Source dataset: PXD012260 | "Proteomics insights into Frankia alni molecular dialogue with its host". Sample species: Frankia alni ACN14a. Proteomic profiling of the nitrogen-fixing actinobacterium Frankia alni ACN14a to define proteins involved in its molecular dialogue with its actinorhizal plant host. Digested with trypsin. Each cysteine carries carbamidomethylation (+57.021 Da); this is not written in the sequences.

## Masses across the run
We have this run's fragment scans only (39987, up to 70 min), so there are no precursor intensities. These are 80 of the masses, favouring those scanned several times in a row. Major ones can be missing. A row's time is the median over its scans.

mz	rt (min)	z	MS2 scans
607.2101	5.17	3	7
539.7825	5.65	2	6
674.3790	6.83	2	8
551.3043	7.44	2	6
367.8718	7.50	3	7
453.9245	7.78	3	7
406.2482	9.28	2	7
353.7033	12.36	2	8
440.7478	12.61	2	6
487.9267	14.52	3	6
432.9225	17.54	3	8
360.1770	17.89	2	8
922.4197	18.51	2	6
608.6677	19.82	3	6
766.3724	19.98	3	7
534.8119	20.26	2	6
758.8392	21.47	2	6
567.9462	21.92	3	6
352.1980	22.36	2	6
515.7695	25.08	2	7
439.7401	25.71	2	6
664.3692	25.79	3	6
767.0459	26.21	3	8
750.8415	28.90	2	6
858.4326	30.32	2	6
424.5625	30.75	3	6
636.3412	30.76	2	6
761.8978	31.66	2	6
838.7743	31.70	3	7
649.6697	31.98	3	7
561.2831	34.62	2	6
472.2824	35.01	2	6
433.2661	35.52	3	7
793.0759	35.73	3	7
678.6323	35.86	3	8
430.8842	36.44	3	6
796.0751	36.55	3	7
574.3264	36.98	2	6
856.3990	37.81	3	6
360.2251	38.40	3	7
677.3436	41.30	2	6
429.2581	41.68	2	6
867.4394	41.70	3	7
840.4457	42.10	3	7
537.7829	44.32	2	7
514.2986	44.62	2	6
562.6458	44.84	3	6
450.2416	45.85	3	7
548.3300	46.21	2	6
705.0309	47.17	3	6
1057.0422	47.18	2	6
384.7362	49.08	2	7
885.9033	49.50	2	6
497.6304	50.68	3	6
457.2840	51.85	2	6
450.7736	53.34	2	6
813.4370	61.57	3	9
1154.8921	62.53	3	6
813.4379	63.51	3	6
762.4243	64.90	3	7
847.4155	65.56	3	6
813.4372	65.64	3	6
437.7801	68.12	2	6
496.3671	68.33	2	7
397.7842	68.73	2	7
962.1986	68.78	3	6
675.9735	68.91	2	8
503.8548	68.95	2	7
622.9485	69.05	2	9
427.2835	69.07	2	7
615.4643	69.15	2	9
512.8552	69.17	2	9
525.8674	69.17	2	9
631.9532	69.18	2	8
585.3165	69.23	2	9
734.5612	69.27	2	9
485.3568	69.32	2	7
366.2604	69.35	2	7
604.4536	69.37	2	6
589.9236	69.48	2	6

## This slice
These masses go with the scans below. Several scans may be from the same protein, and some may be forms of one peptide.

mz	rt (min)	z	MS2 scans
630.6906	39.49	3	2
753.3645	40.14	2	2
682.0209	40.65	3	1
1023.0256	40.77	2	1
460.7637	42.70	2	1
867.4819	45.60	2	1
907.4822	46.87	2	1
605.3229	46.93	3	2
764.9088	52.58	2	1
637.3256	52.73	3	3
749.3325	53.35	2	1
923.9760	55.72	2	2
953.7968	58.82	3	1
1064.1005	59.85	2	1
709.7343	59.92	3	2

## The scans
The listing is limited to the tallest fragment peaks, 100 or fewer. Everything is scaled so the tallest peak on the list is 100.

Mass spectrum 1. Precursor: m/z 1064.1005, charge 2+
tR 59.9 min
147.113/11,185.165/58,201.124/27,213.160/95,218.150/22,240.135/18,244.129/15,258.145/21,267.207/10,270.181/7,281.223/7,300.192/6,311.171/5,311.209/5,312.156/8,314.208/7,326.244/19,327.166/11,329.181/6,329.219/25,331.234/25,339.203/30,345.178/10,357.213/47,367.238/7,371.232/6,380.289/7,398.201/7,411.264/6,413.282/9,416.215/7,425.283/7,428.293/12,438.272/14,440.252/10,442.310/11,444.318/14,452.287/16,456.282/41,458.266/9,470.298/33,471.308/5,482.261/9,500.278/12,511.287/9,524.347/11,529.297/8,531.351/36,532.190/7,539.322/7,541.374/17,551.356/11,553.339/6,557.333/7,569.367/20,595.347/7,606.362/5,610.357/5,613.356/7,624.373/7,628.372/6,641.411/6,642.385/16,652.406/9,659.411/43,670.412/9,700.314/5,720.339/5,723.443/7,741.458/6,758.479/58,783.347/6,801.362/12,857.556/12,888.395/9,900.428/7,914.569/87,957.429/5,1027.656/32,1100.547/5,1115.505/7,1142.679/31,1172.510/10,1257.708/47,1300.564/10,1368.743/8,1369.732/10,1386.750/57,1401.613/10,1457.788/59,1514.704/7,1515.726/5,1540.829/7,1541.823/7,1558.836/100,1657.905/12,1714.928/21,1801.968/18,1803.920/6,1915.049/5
Matched peaks:
1558.836: y15
213.160: b2
914.569: y9
1457.788: y14
758.479: y7
185.165: a2
1386.750: y13
1257.708: y12
357.213: int(VLSG)
659.411: y6
531.351: y5
470.298: b5
1027.656: y10
1142.679: y11
201.124: y2-NH3
331.234: y3
218.150: y2
258.145: int(LSG)
1714.928: y17
569.367: b6
326.244: b3
1801.968: y18
240.135: int(LSG-H2O)
541.374: a6
452.287: b5-H2O
642.385: y6-NH3
244.129: int(SGV)
444.318: y4
1657.905: y16
551.356: b6-H2O
147.113: y1
1369.732: b14
345.178: int(SGVT)
670.412: b7
652.406: b7-H2O
1368.743: y13-H2O
723.443: b8-H2O
1541.823: y15-NH3
270.181: int(IGV)
314.208: y3-NH3
1540.829: y15-H2O
741.458: b8
300.192: int(VLS)
329.181: int(QSL)
1100.547: b11
1915.049: y19
311.171: int(QSL-H2O)
What it could be: {"LVLSGVTAEDDIGVVQSLLAK": 0.99}
From: Aminopeptidase N (FRAAL1858, Q0RPM3)
Apparently also in the isolation window: DLTVAIITGAGGTFCSGMDLK, charge 2, m/z 1064.02; its peaks: b6 613.356, y11 1172.510, y13 1300.564, y14 1401.613, y15 1514.704

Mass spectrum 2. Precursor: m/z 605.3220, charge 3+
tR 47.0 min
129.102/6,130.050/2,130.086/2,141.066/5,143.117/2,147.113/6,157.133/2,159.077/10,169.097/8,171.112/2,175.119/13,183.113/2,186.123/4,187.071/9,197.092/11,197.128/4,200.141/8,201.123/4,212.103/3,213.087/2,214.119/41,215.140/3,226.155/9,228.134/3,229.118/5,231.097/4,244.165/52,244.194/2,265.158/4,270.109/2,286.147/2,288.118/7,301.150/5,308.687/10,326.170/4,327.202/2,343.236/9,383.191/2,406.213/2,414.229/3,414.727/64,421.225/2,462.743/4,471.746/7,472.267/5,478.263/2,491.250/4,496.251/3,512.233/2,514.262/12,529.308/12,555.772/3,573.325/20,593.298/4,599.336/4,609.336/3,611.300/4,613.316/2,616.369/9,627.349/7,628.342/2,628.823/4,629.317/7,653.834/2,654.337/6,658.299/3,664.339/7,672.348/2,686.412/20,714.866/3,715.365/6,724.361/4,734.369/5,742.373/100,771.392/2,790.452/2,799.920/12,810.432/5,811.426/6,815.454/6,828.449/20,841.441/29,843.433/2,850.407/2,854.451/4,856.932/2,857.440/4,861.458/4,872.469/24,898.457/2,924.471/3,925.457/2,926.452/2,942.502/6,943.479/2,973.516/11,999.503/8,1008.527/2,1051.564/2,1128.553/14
Matched peaks:
742.373: b6
244.165: y2
841.441: b7
872.469: y8
573.325: y5
686.412: y6
1128.553: b10
514.262: b4
973.516: y9
159.077: int(TG)
187.071: int(GE)
226.155: y2-H2O
343.236: y3
999.503: b9
627.349: b5
471.746: b8²⁺
288.118: int(TGE)
715.365: y13²⁺
815.454: y7
147.113: y1
129.102: y1-H2O
942.502: b8
472.267: y4
141.066: int(TG-H2O)
229.118: int(VE)
724.361: b6-H2O
462.743: b8-H2O²⁺
326.170: int(EVP)
197.128: int(VP)
231.097: int(TE)
491.250: b9-H2O²⁺
854.451: y8-H2O
201.123: int(VT)
215.140: int(LT)
924.471: b8-H2O
496.251: b4-H2O
555.772: b10-H2O²⁺
609.336: b5-H2O
421.225: b7²⁺
183.113: int(VT-H2O)
925.457: b8-NH3
478.263: y9-H2O²⁺
213.087: int(TE-H2O)
130.086: y1-NH3
286.147: b2
270.109: int(TGE-H2O)
What it could be: {"ERVELDVTGELTEVPK": 0.99}
From: Aminopeptidase N (FRAAL1858, Q0RPM3)
Apparently also in the isolation window: VNIGTAALEDPDWVRR, charge 3, m/z 604.65; its peaks: y1 175.119, b2 214.119, b3 327.202, y4 616.369, y6 828.449, y7 943.479

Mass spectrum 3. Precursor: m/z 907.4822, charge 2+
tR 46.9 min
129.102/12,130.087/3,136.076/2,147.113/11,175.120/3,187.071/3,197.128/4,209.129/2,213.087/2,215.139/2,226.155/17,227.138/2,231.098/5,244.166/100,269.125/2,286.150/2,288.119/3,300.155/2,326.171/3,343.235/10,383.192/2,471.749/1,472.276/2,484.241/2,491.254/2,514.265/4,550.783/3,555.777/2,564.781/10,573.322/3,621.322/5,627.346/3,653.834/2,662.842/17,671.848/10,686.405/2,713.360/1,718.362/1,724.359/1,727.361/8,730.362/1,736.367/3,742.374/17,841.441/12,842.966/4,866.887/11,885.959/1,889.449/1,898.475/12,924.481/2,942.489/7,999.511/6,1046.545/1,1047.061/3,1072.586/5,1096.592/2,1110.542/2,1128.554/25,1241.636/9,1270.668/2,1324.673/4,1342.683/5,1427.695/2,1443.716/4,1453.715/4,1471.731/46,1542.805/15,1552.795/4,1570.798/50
Same neutral mass as scan 2, in a different charge state and at about the same time. Recurring here: that scan's b9, b10, y1, y2, y3, y4, y5 and y6.
Matched peaks:
244.166: y2
1570.798: b14
1471.731: b13
1128.554: b10
662.842: b12-H2O²⁺
226.155: y2-H2O
742.374: b6
1542.805: a14
129.102: y1-H2O
898.475: precursor-H2O²⁺
841.441: b7
147.113: y1
564.781: b10²⁺
671.848: b12²⁺
343.235: y3
1241.636: b11
727.361: b13-H2O²⁺
942.489: b8
999.511: b9
621.322: b11²⁺
1072.586: y10
1342.683: b12
231.098: int(TE)
514.265: b4
1453.715: b13-H2O
197.128: int(VP)
1324.673: b12-H2O
1552.795: b14-H2O
842.966: y15²⁺
736.367: b13²⁺
627.346: b5
130.087: y1-NH3
326.171: int(EVP)
288.119: int(TGE)
187.071: int(GE)
573.322: y5
472.276: y4
491.254: b9-H2O²⁺
269.125: b2-NH3
686.405: y6
213.087: int(TE-H2O)
227.138: y2-NH3
215.139: int(LT)
555.777: b10-H2O²⁺
1110.542: b10-H2O
924.481: b8-H2O
300.155: int(GEL)
286.150: b2
724.359: b6-H2O
471.749: b8²⁺
What it could be: {"ERVELDVTGELTEVPK": 0.99}
From: Aminopeptidase N (FRAAL1858, Q0RPM3)

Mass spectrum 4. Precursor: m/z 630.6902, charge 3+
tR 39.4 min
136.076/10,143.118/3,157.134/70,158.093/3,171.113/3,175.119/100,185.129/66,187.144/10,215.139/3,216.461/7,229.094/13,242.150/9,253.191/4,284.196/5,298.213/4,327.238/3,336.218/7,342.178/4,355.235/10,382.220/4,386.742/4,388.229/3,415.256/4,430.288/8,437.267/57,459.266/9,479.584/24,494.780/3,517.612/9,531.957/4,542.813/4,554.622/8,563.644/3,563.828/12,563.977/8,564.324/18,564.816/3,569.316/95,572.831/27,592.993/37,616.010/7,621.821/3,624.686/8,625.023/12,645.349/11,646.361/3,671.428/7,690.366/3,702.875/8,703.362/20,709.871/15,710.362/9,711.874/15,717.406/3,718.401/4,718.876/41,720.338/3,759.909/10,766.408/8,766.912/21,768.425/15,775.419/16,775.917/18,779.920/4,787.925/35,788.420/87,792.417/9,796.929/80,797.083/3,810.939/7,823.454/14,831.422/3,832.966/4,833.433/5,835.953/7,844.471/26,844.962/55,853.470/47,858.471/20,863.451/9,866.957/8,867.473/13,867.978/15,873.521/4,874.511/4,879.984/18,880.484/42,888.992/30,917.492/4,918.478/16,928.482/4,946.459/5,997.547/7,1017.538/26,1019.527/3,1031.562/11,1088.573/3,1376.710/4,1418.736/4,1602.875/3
Matched peaks:
175.119: y1
569.316: y15³⁺
788.420: y14-NH3²⁺
796.929: y14²⁺
157.134: a2
185.129: b2
437.267: y8²⁺
844.962: y15-NH3²⁺
853.470: y15²⁺
880.484: y16-NH3²⁺
592.993: y16³⁺
787.925: y14-H2O²⁺
888.992: y16²⁺
572.831: y10²⁺
844.471: y15-H2O²⁺
1017.538: b9
858.471: b16²⁺
703.362: y12-NH3²⁺
564.324: y10-NH3²⁺
879.984: y16-H2O²⁺
711.874: y12²⁺
768.425: y13²⁺
625.023: precursor-H2O³⁺ iso1
563.828: y10-H2O²⁺
355.235: b4
136.076: immonium Y
759.909: y13-NH3²⁺
242.150: int(AIG)
624.686: precursor-H2O³⁺
702.875: y12-H2O²⁺
430.288: y3
671.428: y6
336.218: y6²⁺
284.196: int(IGL)
873.521: y8
386.742: y7²⁺
298.213: b3
494.780: y9²⁺
327.238: a4
171.113: int(IG)
143.118: int(IG-CO)
158.093: y1-NH3
What it could be: {"LAIGLYDRDTTGALVRR": 0.99}
From: Aminopeptidase N (FRAAL1858, Q0RPM3)

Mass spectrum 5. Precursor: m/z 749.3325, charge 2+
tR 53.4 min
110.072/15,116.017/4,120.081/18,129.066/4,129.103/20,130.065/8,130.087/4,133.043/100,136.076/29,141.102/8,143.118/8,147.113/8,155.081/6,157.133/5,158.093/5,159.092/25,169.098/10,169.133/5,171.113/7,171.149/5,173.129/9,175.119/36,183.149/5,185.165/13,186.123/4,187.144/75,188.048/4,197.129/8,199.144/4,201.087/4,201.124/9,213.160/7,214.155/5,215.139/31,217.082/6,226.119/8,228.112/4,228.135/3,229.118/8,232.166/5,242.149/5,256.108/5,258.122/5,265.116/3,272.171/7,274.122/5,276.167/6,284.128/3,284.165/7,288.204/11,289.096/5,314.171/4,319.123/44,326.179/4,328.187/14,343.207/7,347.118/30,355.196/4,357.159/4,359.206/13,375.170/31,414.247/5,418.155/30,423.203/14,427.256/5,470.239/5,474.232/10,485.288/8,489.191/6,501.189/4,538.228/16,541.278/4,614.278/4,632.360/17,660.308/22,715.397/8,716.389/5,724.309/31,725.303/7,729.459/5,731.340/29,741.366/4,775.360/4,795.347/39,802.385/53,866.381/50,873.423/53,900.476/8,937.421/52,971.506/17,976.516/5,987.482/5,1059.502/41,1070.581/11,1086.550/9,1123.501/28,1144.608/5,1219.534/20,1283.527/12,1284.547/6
Matched peaks:
133.043: immonium C(cam)
187.144: a2
802.385: y7-CH4SO
873.423: y8-CH4SO
937.421: y8
866.381: y7
1059.502: y9-CH4SO
795.347: y6
175.119: y1
215.139: b2
724.309: y5
375.170: b3
418.155: int(CWA)
1123.501: y9
159.092: immonium W
660.308: y5-CH4SO
1219.534: y10-CH4SO
538.228: y4
423.203: y3
359.206: y3-CH4SO
1283.527: y10
474.232: y4-CH4SO
197.129: b2-H2O
489.191: int(CWAA)
276.167: y2
158.093: y1-NH3
614.278: b5-H2O
357.159: b3-H2O
What it could be: {"TLCWAAAWDM(+15.99)TR": 0.99}
From: Aminopeptidase N (FRAAL1858, Q0RPM3)
Apparently also in the isolation window: LDVVVANAGICIPR, charge 2, m/z 748.91; its peaks: b2 229.118, y2 272.171, b3 328.187, b4 427.256, y6 715.397, y8 900.476, y9 971.506, y10 1070.581

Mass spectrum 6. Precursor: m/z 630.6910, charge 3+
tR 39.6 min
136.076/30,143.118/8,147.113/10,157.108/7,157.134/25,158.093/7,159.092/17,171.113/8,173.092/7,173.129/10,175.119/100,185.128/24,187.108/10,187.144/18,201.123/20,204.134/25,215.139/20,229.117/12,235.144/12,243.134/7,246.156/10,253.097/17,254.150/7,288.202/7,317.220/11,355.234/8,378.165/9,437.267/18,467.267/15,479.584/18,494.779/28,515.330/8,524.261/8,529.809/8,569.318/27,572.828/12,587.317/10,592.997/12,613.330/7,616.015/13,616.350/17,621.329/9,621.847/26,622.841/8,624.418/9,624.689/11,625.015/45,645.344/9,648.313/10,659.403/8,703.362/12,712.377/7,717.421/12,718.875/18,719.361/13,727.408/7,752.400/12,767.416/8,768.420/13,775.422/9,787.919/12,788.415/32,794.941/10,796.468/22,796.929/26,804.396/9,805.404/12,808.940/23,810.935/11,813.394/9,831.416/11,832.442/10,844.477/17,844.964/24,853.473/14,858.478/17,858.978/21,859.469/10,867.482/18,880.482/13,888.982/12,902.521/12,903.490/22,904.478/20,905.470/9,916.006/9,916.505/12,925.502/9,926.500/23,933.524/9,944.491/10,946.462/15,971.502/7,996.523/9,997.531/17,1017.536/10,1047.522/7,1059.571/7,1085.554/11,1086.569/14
The same precursor as scan 4 and at about the same time. The peaks in common include that scan's y9²⁺, y10²⁺, y13²⁺, y14²⁺, y15²⁺, y15³⁺, y16²⁺ and y16³⁺.
Matched peaks:
175.119: y1
625.015: precursor-NH3³⁺
788.415: y14-NH3²⁺
136.076: immonium Y
494.779: y9²⁺
569.318: y15³⁺
796.929: y14²⁺
157.134: a2
185.128: b2
844.964: y15-NH3²⁺
858.978: b16²⁺ iso1
437.267: y8²⁺
858.478: b16²⁺
844.477: y15-H2O²⁺
853.473: y15²⁺
768.420: y13²⁺
880.482: y16-NH3²⁺
572.828: y10²⁺
592.997: y16³⁺
703.362: y12-NH3²⁺
787.919: y14-H2O²⁺
888.982: y16²⁺
902.521: b8
624.689: precursor-H2O³⁺
1017.536: b9
621.329: y11-H2O²⁺
355.234: b4
157.108: y1-H2O
158.093: y1-NH3
What it could be: {"LAIGLYDRDTTGALVRR": 0.99}
From: Aminopeptidase N (FRAAL1858, Q0RPM3)

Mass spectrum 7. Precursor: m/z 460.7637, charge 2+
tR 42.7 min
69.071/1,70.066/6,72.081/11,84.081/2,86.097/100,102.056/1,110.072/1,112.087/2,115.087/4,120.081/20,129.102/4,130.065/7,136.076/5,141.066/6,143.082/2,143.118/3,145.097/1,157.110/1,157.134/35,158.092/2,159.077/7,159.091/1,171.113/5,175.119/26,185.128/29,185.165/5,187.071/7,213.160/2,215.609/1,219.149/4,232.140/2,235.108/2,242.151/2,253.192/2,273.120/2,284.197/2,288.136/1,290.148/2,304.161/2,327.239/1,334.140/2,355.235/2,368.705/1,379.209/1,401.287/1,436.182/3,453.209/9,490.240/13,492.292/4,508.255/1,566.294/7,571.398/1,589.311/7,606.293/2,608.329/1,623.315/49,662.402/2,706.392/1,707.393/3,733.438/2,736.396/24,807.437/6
Compared with scan 4, this peptide measures about 969.54 Da lighter. Recurring here: scan 4's b2, b4 and y1. Shifted by that mass, divided by the ion's charge: scan 4's y15²⁺ to 368.705 (y6²⁺ here).
Matched peaks:
86.097: immonium L/I
623.315: y5
157.134: a2
185.128: b2
175.119: y1
736.396: y6
453.209: y3
566.294: y4
807.437: y7
136.076: immonium Y
171.113: int(IG)
436.182: y3-NH3
143.118: int(IG-CO)
284.197: int(IGL)
158.092: y1-NH3
273.120: y2-NH3
355.235: b4
290.148: y2
242.151: int(AIG)
112.087: immonium R-NH3
606.293: y5-NH3
327.239: a4
368.705: y6²⁺
157.110: y1-H2O
What it could be: {"LAIGLYDR": 0.99}
From: Aminopeptidase N (FRAAL1858, Q0RPM3)

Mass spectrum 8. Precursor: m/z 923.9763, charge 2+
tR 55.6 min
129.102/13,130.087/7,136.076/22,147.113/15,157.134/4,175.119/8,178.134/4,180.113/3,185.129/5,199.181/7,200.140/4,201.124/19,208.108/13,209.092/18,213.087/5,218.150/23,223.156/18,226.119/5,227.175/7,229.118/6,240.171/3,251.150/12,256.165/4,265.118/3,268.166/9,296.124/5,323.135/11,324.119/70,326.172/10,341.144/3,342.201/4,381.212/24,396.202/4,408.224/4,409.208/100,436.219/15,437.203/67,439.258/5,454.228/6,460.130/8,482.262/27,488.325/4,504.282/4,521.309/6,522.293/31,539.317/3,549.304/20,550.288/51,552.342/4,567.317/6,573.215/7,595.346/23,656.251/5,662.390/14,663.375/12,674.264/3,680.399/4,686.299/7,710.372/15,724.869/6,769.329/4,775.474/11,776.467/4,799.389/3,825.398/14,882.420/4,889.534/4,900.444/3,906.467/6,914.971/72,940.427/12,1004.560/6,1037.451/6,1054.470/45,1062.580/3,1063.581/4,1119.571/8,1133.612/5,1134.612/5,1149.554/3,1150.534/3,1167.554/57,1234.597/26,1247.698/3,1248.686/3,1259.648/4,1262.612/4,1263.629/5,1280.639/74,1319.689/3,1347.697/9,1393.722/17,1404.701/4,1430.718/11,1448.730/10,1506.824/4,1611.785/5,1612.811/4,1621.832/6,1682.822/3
Matched peaks:
1280.639: y11
914.971: precursor-H2O²⁺
324.119: b3-NH3
437.203: b4-NH3
1167.554: y10
550.288: b5-NH3
1054.470: y9
482.262: y4
1234.597: b11-H2O
381.212: y3
218.150: y2
595.346: y5
136.076: immonium Y
549.304: b5-H2O
201.124: y2-NH3
209.092: b2-NH3
1393.722: y12
436.219: b4-H2O
147.113: y1
710.372: y6
662.390: b6-H2O
825.398: y7
129.102: y1-H2O
208.108: b2-H2O
940.427: y8
663.375: b6-NH3
775.474: b7-H2O
323.135: b3-H2O
1448.730: b13-H2O
326.172: int(PDL)
460.130: int(NDDD)
1119.571: b10-H2O
199.181: int(LI-CO)
130.087: y1-NH3
227.175: int(LI)
454.228: b4
229.118: int(DL)
567.317: b5
1621.832: y14
1037.451: y9-NH3
439.258: int(PDLI)
1611.785: b14-H2O
226.119: b2
213.087: int(PD)
200.140: y2-H2O
342.201: int(DLI)
680.399: b6
552.342: int(PDLIL)
341.144: b3
1150.534: y10-NH3
1682.822: b15-H2O
265.118: int(TY)
1149.554: y10-H2O
539.317: a5
What it could be: {"QPDLILLNDDDLTYAK": 0.99}
From: Aminopeptidase N (FRAAL1858, Q0RPM3)

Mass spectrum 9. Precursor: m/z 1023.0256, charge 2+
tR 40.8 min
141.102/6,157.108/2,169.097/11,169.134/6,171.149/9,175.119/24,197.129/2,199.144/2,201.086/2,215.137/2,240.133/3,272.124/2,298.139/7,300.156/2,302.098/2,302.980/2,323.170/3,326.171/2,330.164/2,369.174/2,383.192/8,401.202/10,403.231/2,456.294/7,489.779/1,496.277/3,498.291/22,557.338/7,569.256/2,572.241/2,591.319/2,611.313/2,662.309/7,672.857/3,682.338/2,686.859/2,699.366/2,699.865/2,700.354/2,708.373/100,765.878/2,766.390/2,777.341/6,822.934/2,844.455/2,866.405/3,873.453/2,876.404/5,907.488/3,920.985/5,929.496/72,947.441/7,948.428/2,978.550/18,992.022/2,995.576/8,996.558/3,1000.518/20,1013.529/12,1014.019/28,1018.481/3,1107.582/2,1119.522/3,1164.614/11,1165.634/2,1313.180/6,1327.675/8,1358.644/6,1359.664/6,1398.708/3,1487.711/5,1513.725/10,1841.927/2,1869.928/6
Matched peaks:
708.373: y13²⁺
929.496: y17²⁺
1014.019: precursor-NH3²⁺
175.119: y1
498.291: y9²⁺
978.550: y9-NH3
1013.529: precursor-H2O²⁺
169.097: int(PA)
1164.614: y11-NH3
1513.725: y14-NH3
401.202: b4
383.192: b4-H2O
1327.675: y12-NH3
995.576: y9
456.294: y4
557.338: y5
298.139: int(EPA)
1869.928: b18
141.102: int(PA-CO)
920.985: y17-NH3²⁺
1487.711: b14
672.857: y12²⁺
496.277: b5-H2O
1398.708: y13-NH3
215.137: int(LT)
300.156: b3
1841.927: a18
197.129: int(LT-H2O)
699.865: y13-NH3²⁺
591.319: y11²⁺
1107.582: y10-NH3
682.338: b7-H2O
700.354: b7
699.366: y13-H2O²⁺
330.164: int(DLT)
765.878: y14²⁺
611.313: b6-H2O
157.108: y1-H2O
489.779: y9-NH3²⁺
What it could be: {"ADLTIDAYGEPANRTPALR picked at isotope +1": 0.99}
From: Aminopeptidase N (FRAAL1858, Q0RPM3)

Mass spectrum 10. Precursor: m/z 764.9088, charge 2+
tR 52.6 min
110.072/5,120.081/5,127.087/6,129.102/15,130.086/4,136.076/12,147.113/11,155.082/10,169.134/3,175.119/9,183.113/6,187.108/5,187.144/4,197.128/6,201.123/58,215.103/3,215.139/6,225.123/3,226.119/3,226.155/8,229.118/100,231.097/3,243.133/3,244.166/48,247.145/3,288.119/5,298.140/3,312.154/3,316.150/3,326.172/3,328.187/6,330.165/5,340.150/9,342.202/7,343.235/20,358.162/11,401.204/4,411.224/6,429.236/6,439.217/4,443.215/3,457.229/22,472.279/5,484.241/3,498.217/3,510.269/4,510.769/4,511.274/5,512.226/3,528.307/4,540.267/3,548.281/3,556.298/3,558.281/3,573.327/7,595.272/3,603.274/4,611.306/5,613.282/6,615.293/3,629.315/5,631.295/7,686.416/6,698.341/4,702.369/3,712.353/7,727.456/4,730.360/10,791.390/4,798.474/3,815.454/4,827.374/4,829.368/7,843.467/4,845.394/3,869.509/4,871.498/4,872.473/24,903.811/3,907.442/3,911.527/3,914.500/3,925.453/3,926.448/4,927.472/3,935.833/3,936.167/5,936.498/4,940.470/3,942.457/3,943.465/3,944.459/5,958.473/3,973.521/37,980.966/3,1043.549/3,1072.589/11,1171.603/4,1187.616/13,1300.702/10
Compared with scan 2, the neutral mass is about 285.14 Da lighter. Recurring here: scan 2's y1, y2, y3, y4, y5, y7, y8 and y9. Shifted by that mass: scan 2's b4 to 229.118 (b2 here), b5 to 342.202 (b3 here), b6 to 457.229 (b4 here), b7 to 556.298 (b5 here).
Matched peaks:
229.118: b2
201.123: a2
244.166: y2
973.521: y9
872.473: y8
457.229: b4
343.235: y3
129.102: y1-H2O
1187.616: y11
1072.589: y10
147.113: y1
358.162: int(ELD)
1300.702: y12
340.150: int(ELD-H2O)
226.155: y2-H2O
342.202: b3
573.327: y5
215.139: int(LT)
429.236: a4
197.128: int(VP)
328.187: int(LDV)
330.165: int(TEV)
288.119: int(TGE)
187.108: int(DV-CO)
472.279: y4
528.307: a5
439.217: b4-H2O
401.204: int(TGEL)
815.454: y7
130.086: y1-NH3
187.144: int(LT-CO)
556.298: b5
243.133: int(EL)
225.123: int(EL-H2O)
169.134: int(VP-CO)
316.150: int(DVT)
326.172: int(EVP)
312.154: int(TEV-H2O)
215.103: int(DV)
298.140: int(DVT-H2O)
231.097: int(TE)
What it could be: {"VELDVTGELTEVPK": 0.99}
From: Aminopeptidase N (FRAAL1858, Q0RPM3)

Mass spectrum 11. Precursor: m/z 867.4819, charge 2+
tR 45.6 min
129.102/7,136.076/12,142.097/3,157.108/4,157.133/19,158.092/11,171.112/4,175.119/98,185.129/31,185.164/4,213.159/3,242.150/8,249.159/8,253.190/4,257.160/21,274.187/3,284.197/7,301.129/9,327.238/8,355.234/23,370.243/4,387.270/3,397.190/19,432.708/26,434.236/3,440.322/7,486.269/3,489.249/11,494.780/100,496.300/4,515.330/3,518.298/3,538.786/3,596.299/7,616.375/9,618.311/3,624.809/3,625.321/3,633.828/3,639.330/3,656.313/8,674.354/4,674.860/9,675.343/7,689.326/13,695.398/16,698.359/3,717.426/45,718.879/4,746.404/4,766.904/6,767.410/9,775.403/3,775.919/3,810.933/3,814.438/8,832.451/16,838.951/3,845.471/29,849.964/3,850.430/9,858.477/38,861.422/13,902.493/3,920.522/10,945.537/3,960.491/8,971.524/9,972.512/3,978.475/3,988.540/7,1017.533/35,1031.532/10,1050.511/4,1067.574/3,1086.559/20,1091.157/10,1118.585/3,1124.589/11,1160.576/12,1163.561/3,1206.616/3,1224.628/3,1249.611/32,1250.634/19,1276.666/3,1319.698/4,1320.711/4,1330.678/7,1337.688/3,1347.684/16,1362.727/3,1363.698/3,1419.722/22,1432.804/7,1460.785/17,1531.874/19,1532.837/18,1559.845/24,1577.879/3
Compared with scan 4, this peptide measures about 156.10 Da lighter. The peaks in common include that scan's b2, b4, b9 and y1. Shifted by that mass, divided by the ion's charge: that scan's y3 to 274.187 (y2 here), y6 to 515.330 (y5 here), y8 to 717.426 (y7 here), y10²⁺ to 494.780 (y9²⁺ here), y12²⁺ to 633.828 (y11²⁺ here).
Matched peaks:
494.780: y9²⁺
175.119: y1
717.426: y7
858.477: precursor-H2O²⁺
1017.533: b9
1249.611: y11-NH3
185.129: b2
1559.845: b15
355.234: b4
1419.722: y13-NH3
257.160: y2-NH3
1086.559: y10-NH3
157.133: a2
1460.785: b14
1347.684: b13
832.451: y8
136.076: immonium Y
158.092: y1-NH3
971.524: y9-NH3
767.410: y14-NH3²⁺ iso1
616.375: y6
242.150: int(AIG)
814.438: y8-H2O
327.238: a4
1330.678: b13-NH3
988.540: y9
284.197: int(IGL)
766.904: y14-NH3²⁺
674.354: b13²⁺
370.243: y3-NH3
1320.711: a13 iso1
171.112: int(IG)
718.879: y13²⁺
157.108: y1-H2O
185.164: int(LV-CO)
746.404: b7
1319.698: a13
486.269: y9-NH3²⁺
1276.666: b12
515.330: y5
1118.585: b10
274.187: y2
387.270: y3
810.933: y15²⁺
625.321: y11-NH3²⁺
633.828: y11²⁺
213.159: int(LV)
What it could be: {"LAIGLYDRDTTGALVR": 0.99}
From: Aminopeptidase N (FRAAL1858, Q0RPM3)

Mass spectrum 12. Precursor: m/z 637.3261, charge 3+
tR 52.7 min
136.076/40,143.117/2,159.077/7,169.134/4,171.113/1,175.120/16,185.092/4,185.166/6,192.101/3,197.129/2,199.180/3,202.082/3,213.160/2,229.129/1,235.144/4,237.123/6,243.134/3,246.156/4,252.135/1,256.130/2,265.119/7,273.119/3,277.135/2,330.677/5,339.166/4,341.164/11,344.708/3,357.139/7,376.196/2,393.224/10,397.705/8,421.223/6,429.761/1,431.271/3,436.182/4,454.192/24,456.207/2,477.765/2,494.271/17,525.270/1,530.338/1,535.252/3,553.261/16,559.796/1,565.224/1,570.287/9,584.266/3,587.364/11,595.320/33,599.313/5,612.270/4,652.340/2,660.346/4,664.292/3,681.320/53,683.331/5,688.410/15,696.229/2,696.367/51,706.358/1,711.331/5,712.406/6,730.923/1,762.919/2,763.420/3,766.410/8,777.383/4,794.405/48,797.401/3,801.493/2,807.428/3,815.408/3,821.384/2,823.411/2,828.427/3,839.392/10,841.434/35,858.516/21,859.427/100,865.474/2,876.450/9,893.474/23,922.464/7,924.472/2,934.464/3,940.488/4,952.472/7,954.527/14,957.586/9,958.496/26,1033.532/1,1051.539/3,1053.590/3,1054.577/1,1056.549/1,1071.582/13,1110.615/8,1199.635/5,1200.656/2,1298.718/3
Matched peaks:
859.427: y7
696.367: y6
136.076: immonium Y
595.320: y5
958.496: y8
454.192: int(PPGSD)
494.271: y4
175.120: y1
553.261: int(PPGSDV)
1071.582: y9
393.224: y3
839.392: b9
876.450: y16²⁺
159.077: b2
357.139: int(PGSD)
952.472: b10
265.119: int(YT)
237.123: int(YT-CO)
185.166: int(LV-CO)
711.331: b8
1199.635: y10
683.331: a8
339.166: int(PPGS)
940.488: y8-H2O
246.156: y2
612.270: b7
934.464: b10-H2O
584.266: a7
1298.718: y11
1051.539: b11
821.384: b9-H2O
213.160: int(LV)
256.130: b3
924.472: a10
376.196: y3-NH3
456.207: int(PGSDV)
229.129: y2-NH3
252.135: int(PPG)
1033.532: b11-H2O
What it could be: {"SAPPGSDVQLVYTTTFAR": 0.99}
From: Aminopeptidase N (FRAAL1858, Q0RPM3)

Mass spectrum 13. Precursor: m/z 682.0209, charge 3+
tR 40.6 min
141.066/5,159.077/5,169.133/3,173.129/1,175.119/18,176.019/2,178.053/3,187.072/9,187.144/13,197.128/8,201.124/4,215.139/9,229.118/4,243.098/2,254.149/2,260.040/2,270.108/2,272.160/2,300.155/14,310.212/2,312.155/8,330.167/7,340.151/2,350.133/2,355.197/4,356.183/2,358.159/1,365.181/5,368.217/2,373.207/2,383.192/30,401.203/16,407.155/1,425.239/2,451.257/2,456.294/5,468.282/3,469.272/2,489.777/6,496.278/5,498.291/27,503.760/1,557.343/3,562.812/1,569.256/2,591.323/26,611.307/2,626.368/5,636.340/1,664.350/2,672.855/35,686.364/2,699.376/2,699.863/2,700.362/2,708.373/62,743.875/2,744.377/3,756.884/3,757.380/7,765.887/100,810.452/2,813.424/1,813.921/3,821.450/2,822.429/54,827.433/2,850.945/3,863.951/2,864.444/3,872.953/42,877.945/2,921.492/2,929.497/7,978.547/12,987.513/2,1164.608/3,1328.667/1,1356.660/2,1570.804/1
Matched peaks:
765.887: y14²⁺
708.373: y13²⁺
822.429: y15²⁺
872.953: y16²⁺
672.855: y12²⁺
383.192: b4-H2O
498.291: y9²⁺
591.323: y11²⁺
175.119: y1
401.203: b4
300.155: b3
187.144: int(LT-CO)
978.547: y9-NH3
215.139: int(LT)
187.072: b2
312.155: int(DLT-H2O)
197.128: int(LT-H2O)
330.167: int(DLT)
929.497: y17²⁺
757.380: y14-NH3²⁺
489.777: y9-NH3²⁺
159.077: a2
456.294: y4
496.278: b5-H2O
229.118: int(DL)
201.124: int(DL-CO)
1164.608: y11-NH3
864.444: y16-NH3²⁺
756.884: y14-H2O²⁺
813.921: y15-NH3²⁺
557.343: y5
350.133: int(DAY)
272.160: a3
373.207: a4
863.951: y16-H2O²⁺
700.362: y13-NH3²⁺ iso1
810.452: y7-NH3
611.307: b6-H2O
699.863: y13-NH3²⁺
407.155: int(DAYG)
562.812: y10²⁺
813.424: y15-H2O²⁺
What it could be: {"ADLTIDAYGEPANRTPALR": 0.99}
From: Aminopeptidase N (FRAAL1858, Q0RPM3)

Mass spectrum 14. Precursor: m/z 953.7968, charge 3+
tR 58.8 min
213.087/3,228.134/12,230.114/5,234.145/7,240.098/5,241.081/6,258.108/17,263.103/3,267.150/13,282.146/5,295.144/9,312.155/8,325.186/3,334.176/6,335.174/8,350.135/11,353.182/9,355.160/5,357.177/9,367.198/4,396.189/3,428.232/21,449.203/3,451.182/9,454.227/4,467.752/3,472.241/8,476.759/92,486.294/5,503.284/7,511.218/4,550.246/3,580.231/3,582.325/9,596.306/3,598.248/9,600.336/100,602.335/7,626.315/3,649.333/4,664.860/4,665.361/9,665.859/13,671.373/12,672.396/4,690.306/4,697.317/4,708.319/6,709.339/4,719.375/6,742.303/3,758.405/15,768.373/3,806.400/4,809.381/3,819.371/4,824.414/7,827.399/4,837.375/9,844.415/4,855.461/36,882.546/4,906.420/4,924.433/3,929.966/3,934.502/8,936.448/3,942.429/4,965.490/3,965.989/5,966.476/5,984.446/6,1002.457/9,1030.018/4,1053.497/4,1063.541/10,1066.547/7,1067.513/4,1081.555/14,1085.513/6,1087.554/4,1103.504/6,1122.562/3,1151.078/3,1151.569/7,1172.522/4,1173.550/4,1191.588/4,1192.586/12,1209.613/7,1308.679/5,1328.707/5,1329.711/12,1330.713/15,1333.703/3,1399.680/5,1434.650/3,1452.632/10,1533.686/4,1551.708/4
Matched peaks:
600.336: y6
476.759: y10²⁺
855.461: y9
428.232: y9²⁺
258.108: int(QE)
758.405: y8
1081.555: y11
267.150: a2
228.134: int(VQ)
1192.586: y12-NH3
671.373: y7
350.135: int(SFD)
1452.632: b13
1063.541: y11-H2O
837.375: b8-H2O
598.248: b5
1002.457: b9
295.144: b2
451.182: int(FTDS)
582.325: y6-H2O
357.177: int(VQE)
353.182: int(PPSA)
934.502: y10-H2O
1209.613: y12
503.284: y5
234.145: y2
984.446: b9-H2O
1103.504: b10
230.114: int(QE-CO)
240.098: int(QE-H2O)
355.160: int(QEP)
1308.679: y13
282.146: int(PPS)
511.218: b4
1551.708: b14
1172.522: b11-H2O
367.198: int(APPT)
454.227: int(VQEP)
1533.686: b14-H2O
396.189: b3
742.303: b7
467.752: y10-H2O²⁺
1122.562: y22-H2O²⁺
263.103: int(FD)
449.203: int(SFDV)
596.306: y12-H2O²⁺
What it could be: {"FFTDSSGLFTSFDVVQEPPSAPPTASK": 0.99}
From: Aminopeptidase N (FRAAL1858, Q0RPM3)

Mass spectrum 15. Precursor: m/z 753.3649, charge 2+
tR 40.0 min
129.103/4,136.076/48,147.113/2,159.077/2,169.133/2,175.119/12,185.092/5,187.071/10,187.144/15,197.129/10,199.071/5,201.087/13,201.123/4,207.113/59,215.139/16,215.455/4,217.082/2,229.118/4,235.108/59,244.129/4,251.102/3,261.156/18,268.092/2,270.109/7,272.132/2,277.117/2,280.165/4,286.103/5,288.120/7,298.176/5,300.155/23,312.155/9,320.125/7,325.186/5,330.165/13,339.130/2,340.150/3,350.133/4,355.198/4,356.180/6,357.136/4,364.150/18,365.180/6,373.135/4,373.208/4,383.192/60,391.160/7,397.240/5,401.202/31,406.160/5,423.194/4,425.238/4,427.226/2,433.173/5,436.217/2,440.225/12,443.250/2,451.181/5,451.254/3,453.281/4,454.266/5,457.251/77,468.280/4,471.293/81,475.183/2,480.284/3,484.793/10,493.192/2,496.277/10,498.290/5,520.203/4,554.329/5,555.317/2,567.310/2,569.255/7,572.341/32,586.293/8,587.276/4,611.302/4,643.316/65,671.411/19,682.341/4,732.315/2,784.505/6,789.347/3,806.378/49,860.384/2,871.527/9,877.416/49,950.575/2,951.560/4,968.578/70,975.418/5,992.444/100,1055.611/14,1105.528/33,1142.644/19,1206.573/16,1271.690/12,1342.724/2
Compared with scan 13, this peptide measures about 538.33 Da lighter. The peaks in common include that scan's b2, b3, b4 and y1.
Matched peaks:
992.444: y9
457.251: y4
643.316: y6
383.192: b4-H2O
806.378: y7
877.416: y8
136.076: immonium Y
1105.528: y10
401.202: b4
300.155: b3
1206.573: y11
215.139: int(LT)
187.144: int(LT-CO)
330.165: int(DLT)
440.225: y4-NH3
175.119: y1
187.071: b2
197.129: int(LT-H2O)
496.277: b5-H2O
312.155: int(DLT-H2O)
586.293: y5
975.418: y9-NH3
350.133: int(DAY)
229.118: int(DL)
682.341: b7-H2O
611.302: b6-H2O
373.208: a4
201.123: int(DL-CO)
789.347: y7-NH3
443.250: int(DLTI)
272.132: y2-NH3
860.384: y8-NH3
159.077: a2
What it could be: {"ADLTIDAYGEPANR": 0.99}
From: Aminopeptidase N (FRAAL1858, Q0RPM3)
Apparently also in the isolation window: YAESSPSIVTPLNK, charge 2, m/z 753.40; its peaks: y1 147.113, b2 235.108, y2 261.156, b3 364.150, b4 451.181, y4 471.293, y5 572.341, y6 671.411, y8 871.527, y9 968.578, y10 1055.611, y11 1142.644, y12 1271.690, y13 1342.724

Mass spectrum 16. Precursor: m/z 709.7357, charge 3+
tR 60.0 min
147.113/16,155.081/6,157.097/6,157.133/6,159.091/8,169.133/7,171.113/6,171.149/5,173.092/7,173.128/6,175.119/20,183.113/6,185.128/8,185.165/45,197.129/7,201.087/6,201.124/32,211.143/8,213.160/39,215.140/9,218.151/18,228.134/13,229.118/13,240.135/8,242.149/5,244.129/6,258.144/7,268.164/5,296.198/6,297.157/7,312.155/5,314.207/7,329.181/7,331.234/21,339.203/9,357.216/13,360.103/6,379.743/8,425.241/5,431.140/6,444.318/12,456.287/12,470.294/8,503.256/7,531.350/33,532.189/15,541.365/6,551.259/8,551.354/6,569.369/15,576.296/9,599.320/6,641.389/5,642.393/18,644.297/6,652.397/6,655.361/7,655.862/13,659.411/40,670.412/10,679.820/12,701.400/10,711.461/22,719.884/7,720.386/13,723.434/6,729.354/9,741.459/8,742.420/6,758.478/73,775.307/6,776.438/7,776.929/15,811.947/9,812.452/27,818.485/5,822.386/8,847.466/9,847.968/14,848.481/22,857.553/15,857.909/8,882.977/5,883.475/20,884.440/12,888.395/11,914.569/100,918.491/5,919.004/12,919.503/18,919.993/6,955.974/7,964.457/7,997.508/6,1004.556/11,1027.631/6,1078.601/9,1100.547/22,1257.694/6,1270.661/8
The same neutral mass as scan 1, at another charge and at about the same time. The peaks in common include that scan's y2, y3, y4, y5, y6, y7, y9 and y12.
Matched peaks:
914.569: y9
758.478: y7
185.165: a2
659.411: y6
213.160: b2
531.350: y5
201.124: y2-NH3
1100.547: b11
331.234: y3
218.151: y2
147.113: y1
857.553: y8
569.369: b6
229.118: int(DI)
720.386: y14-H2O²⁺
357.216: int(VLSG)
228.134: int(VQ)
444.318: y4
670.412: b7
1270.661: b13
240.135: int(LSG-H2O)
741.459: b8
470.294: b5
185.128: int(LA)
379.743: y7²⁺
173.092: int(TA)
258.144: int(LSG)
314.207: y3-NH3
329.181: int(QSL)
1257.694: y12
652.397: b7-H2O
431.140: int(AEDD)
157.133: int(LA-CO)
723.434: b8-H2O
551.354: b6-H2O
360.103: int(EDD)
155.081: int(TA-H2O)
244.129: int(SGV)
171.113: int(IG)
201.087: int(AE)
157.097: int(GV)
641.389: y6-H2O
What it could be: {"LVLSGVTAEDDIGVVQSLLAK": 0.99}
From: Aminopeptidase N (FRAAL1858, Q0RPM3)

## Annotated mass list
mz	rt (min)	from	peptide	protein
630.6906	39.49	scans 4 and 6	LAIGLYDRDTTGALVRR	Aminopeptidase N (Q0RPM3)
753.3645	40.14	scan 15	ADLTIDAYGEPANR	Aminopeptidase N (Q0RPM3)
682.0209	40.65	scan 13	ADLTIDAYGEPANRTPALR	Aminopeptidase N (Q0RPM3)
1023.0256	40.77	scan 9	ADLTIDAYGEPANRTPALR picked at isotope +1	Aminopeptidase N (Q0RPM3)
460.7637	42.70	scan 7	LAIGLYDR	Aminopeptidase N (Q0RPM3)
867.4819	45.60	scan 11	LAIGLYDRDTTGALVR	Aminopeptidase N (Q0RPM3)
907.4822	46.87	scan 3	ERVELDVTGELTEVPK	Aminopeptidase N (Q0RPM3)
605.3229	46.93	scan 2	ERVELDVTGELTEVPK	Aminopeptidase N (Q0RPM3)
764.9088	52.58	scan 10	VELDVTGELTEVPK	Aminopeptidase N (Q0RPM3)
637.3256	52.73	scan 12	SAPPGSDVQLVYTTTFAR	Aminopeptidase N (Q0RPM3)
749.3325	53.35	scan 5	TLCWAAAWDM(+15.99)TR	Aminopeptidase N (Q0RPM3)
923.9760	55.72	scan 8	QPDLILLNDDDLTYAK	Aminopeptidase N (Q0RPM3)
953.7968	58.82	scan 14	FFTDSSGLFTSFDVVQEPPSAPPTASK	Aminopeptidase N (Q0RPM3)
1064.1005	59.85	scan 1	LVLSGVTAEDDIGVVQSLLAK	Aminopeptidase N (Q0RPM3)
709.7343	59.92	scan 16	LVLSGVTAEDDIGVVQSLLAK	Aminopeptidase N (Q0RPM3)

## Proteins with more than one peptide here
- Scans 1, 2, 3, 4, 5, 6, 7, 8, 9, 10, 11, 12, 13, 14, 15 and 16: 12 peptides of Aminopeptidase N (FRAAL1858, Q0RPM3). These scans cover residues 453-479, 486-518, 524-539, 564-575, 587-626 and 638-655 of its 849 residues.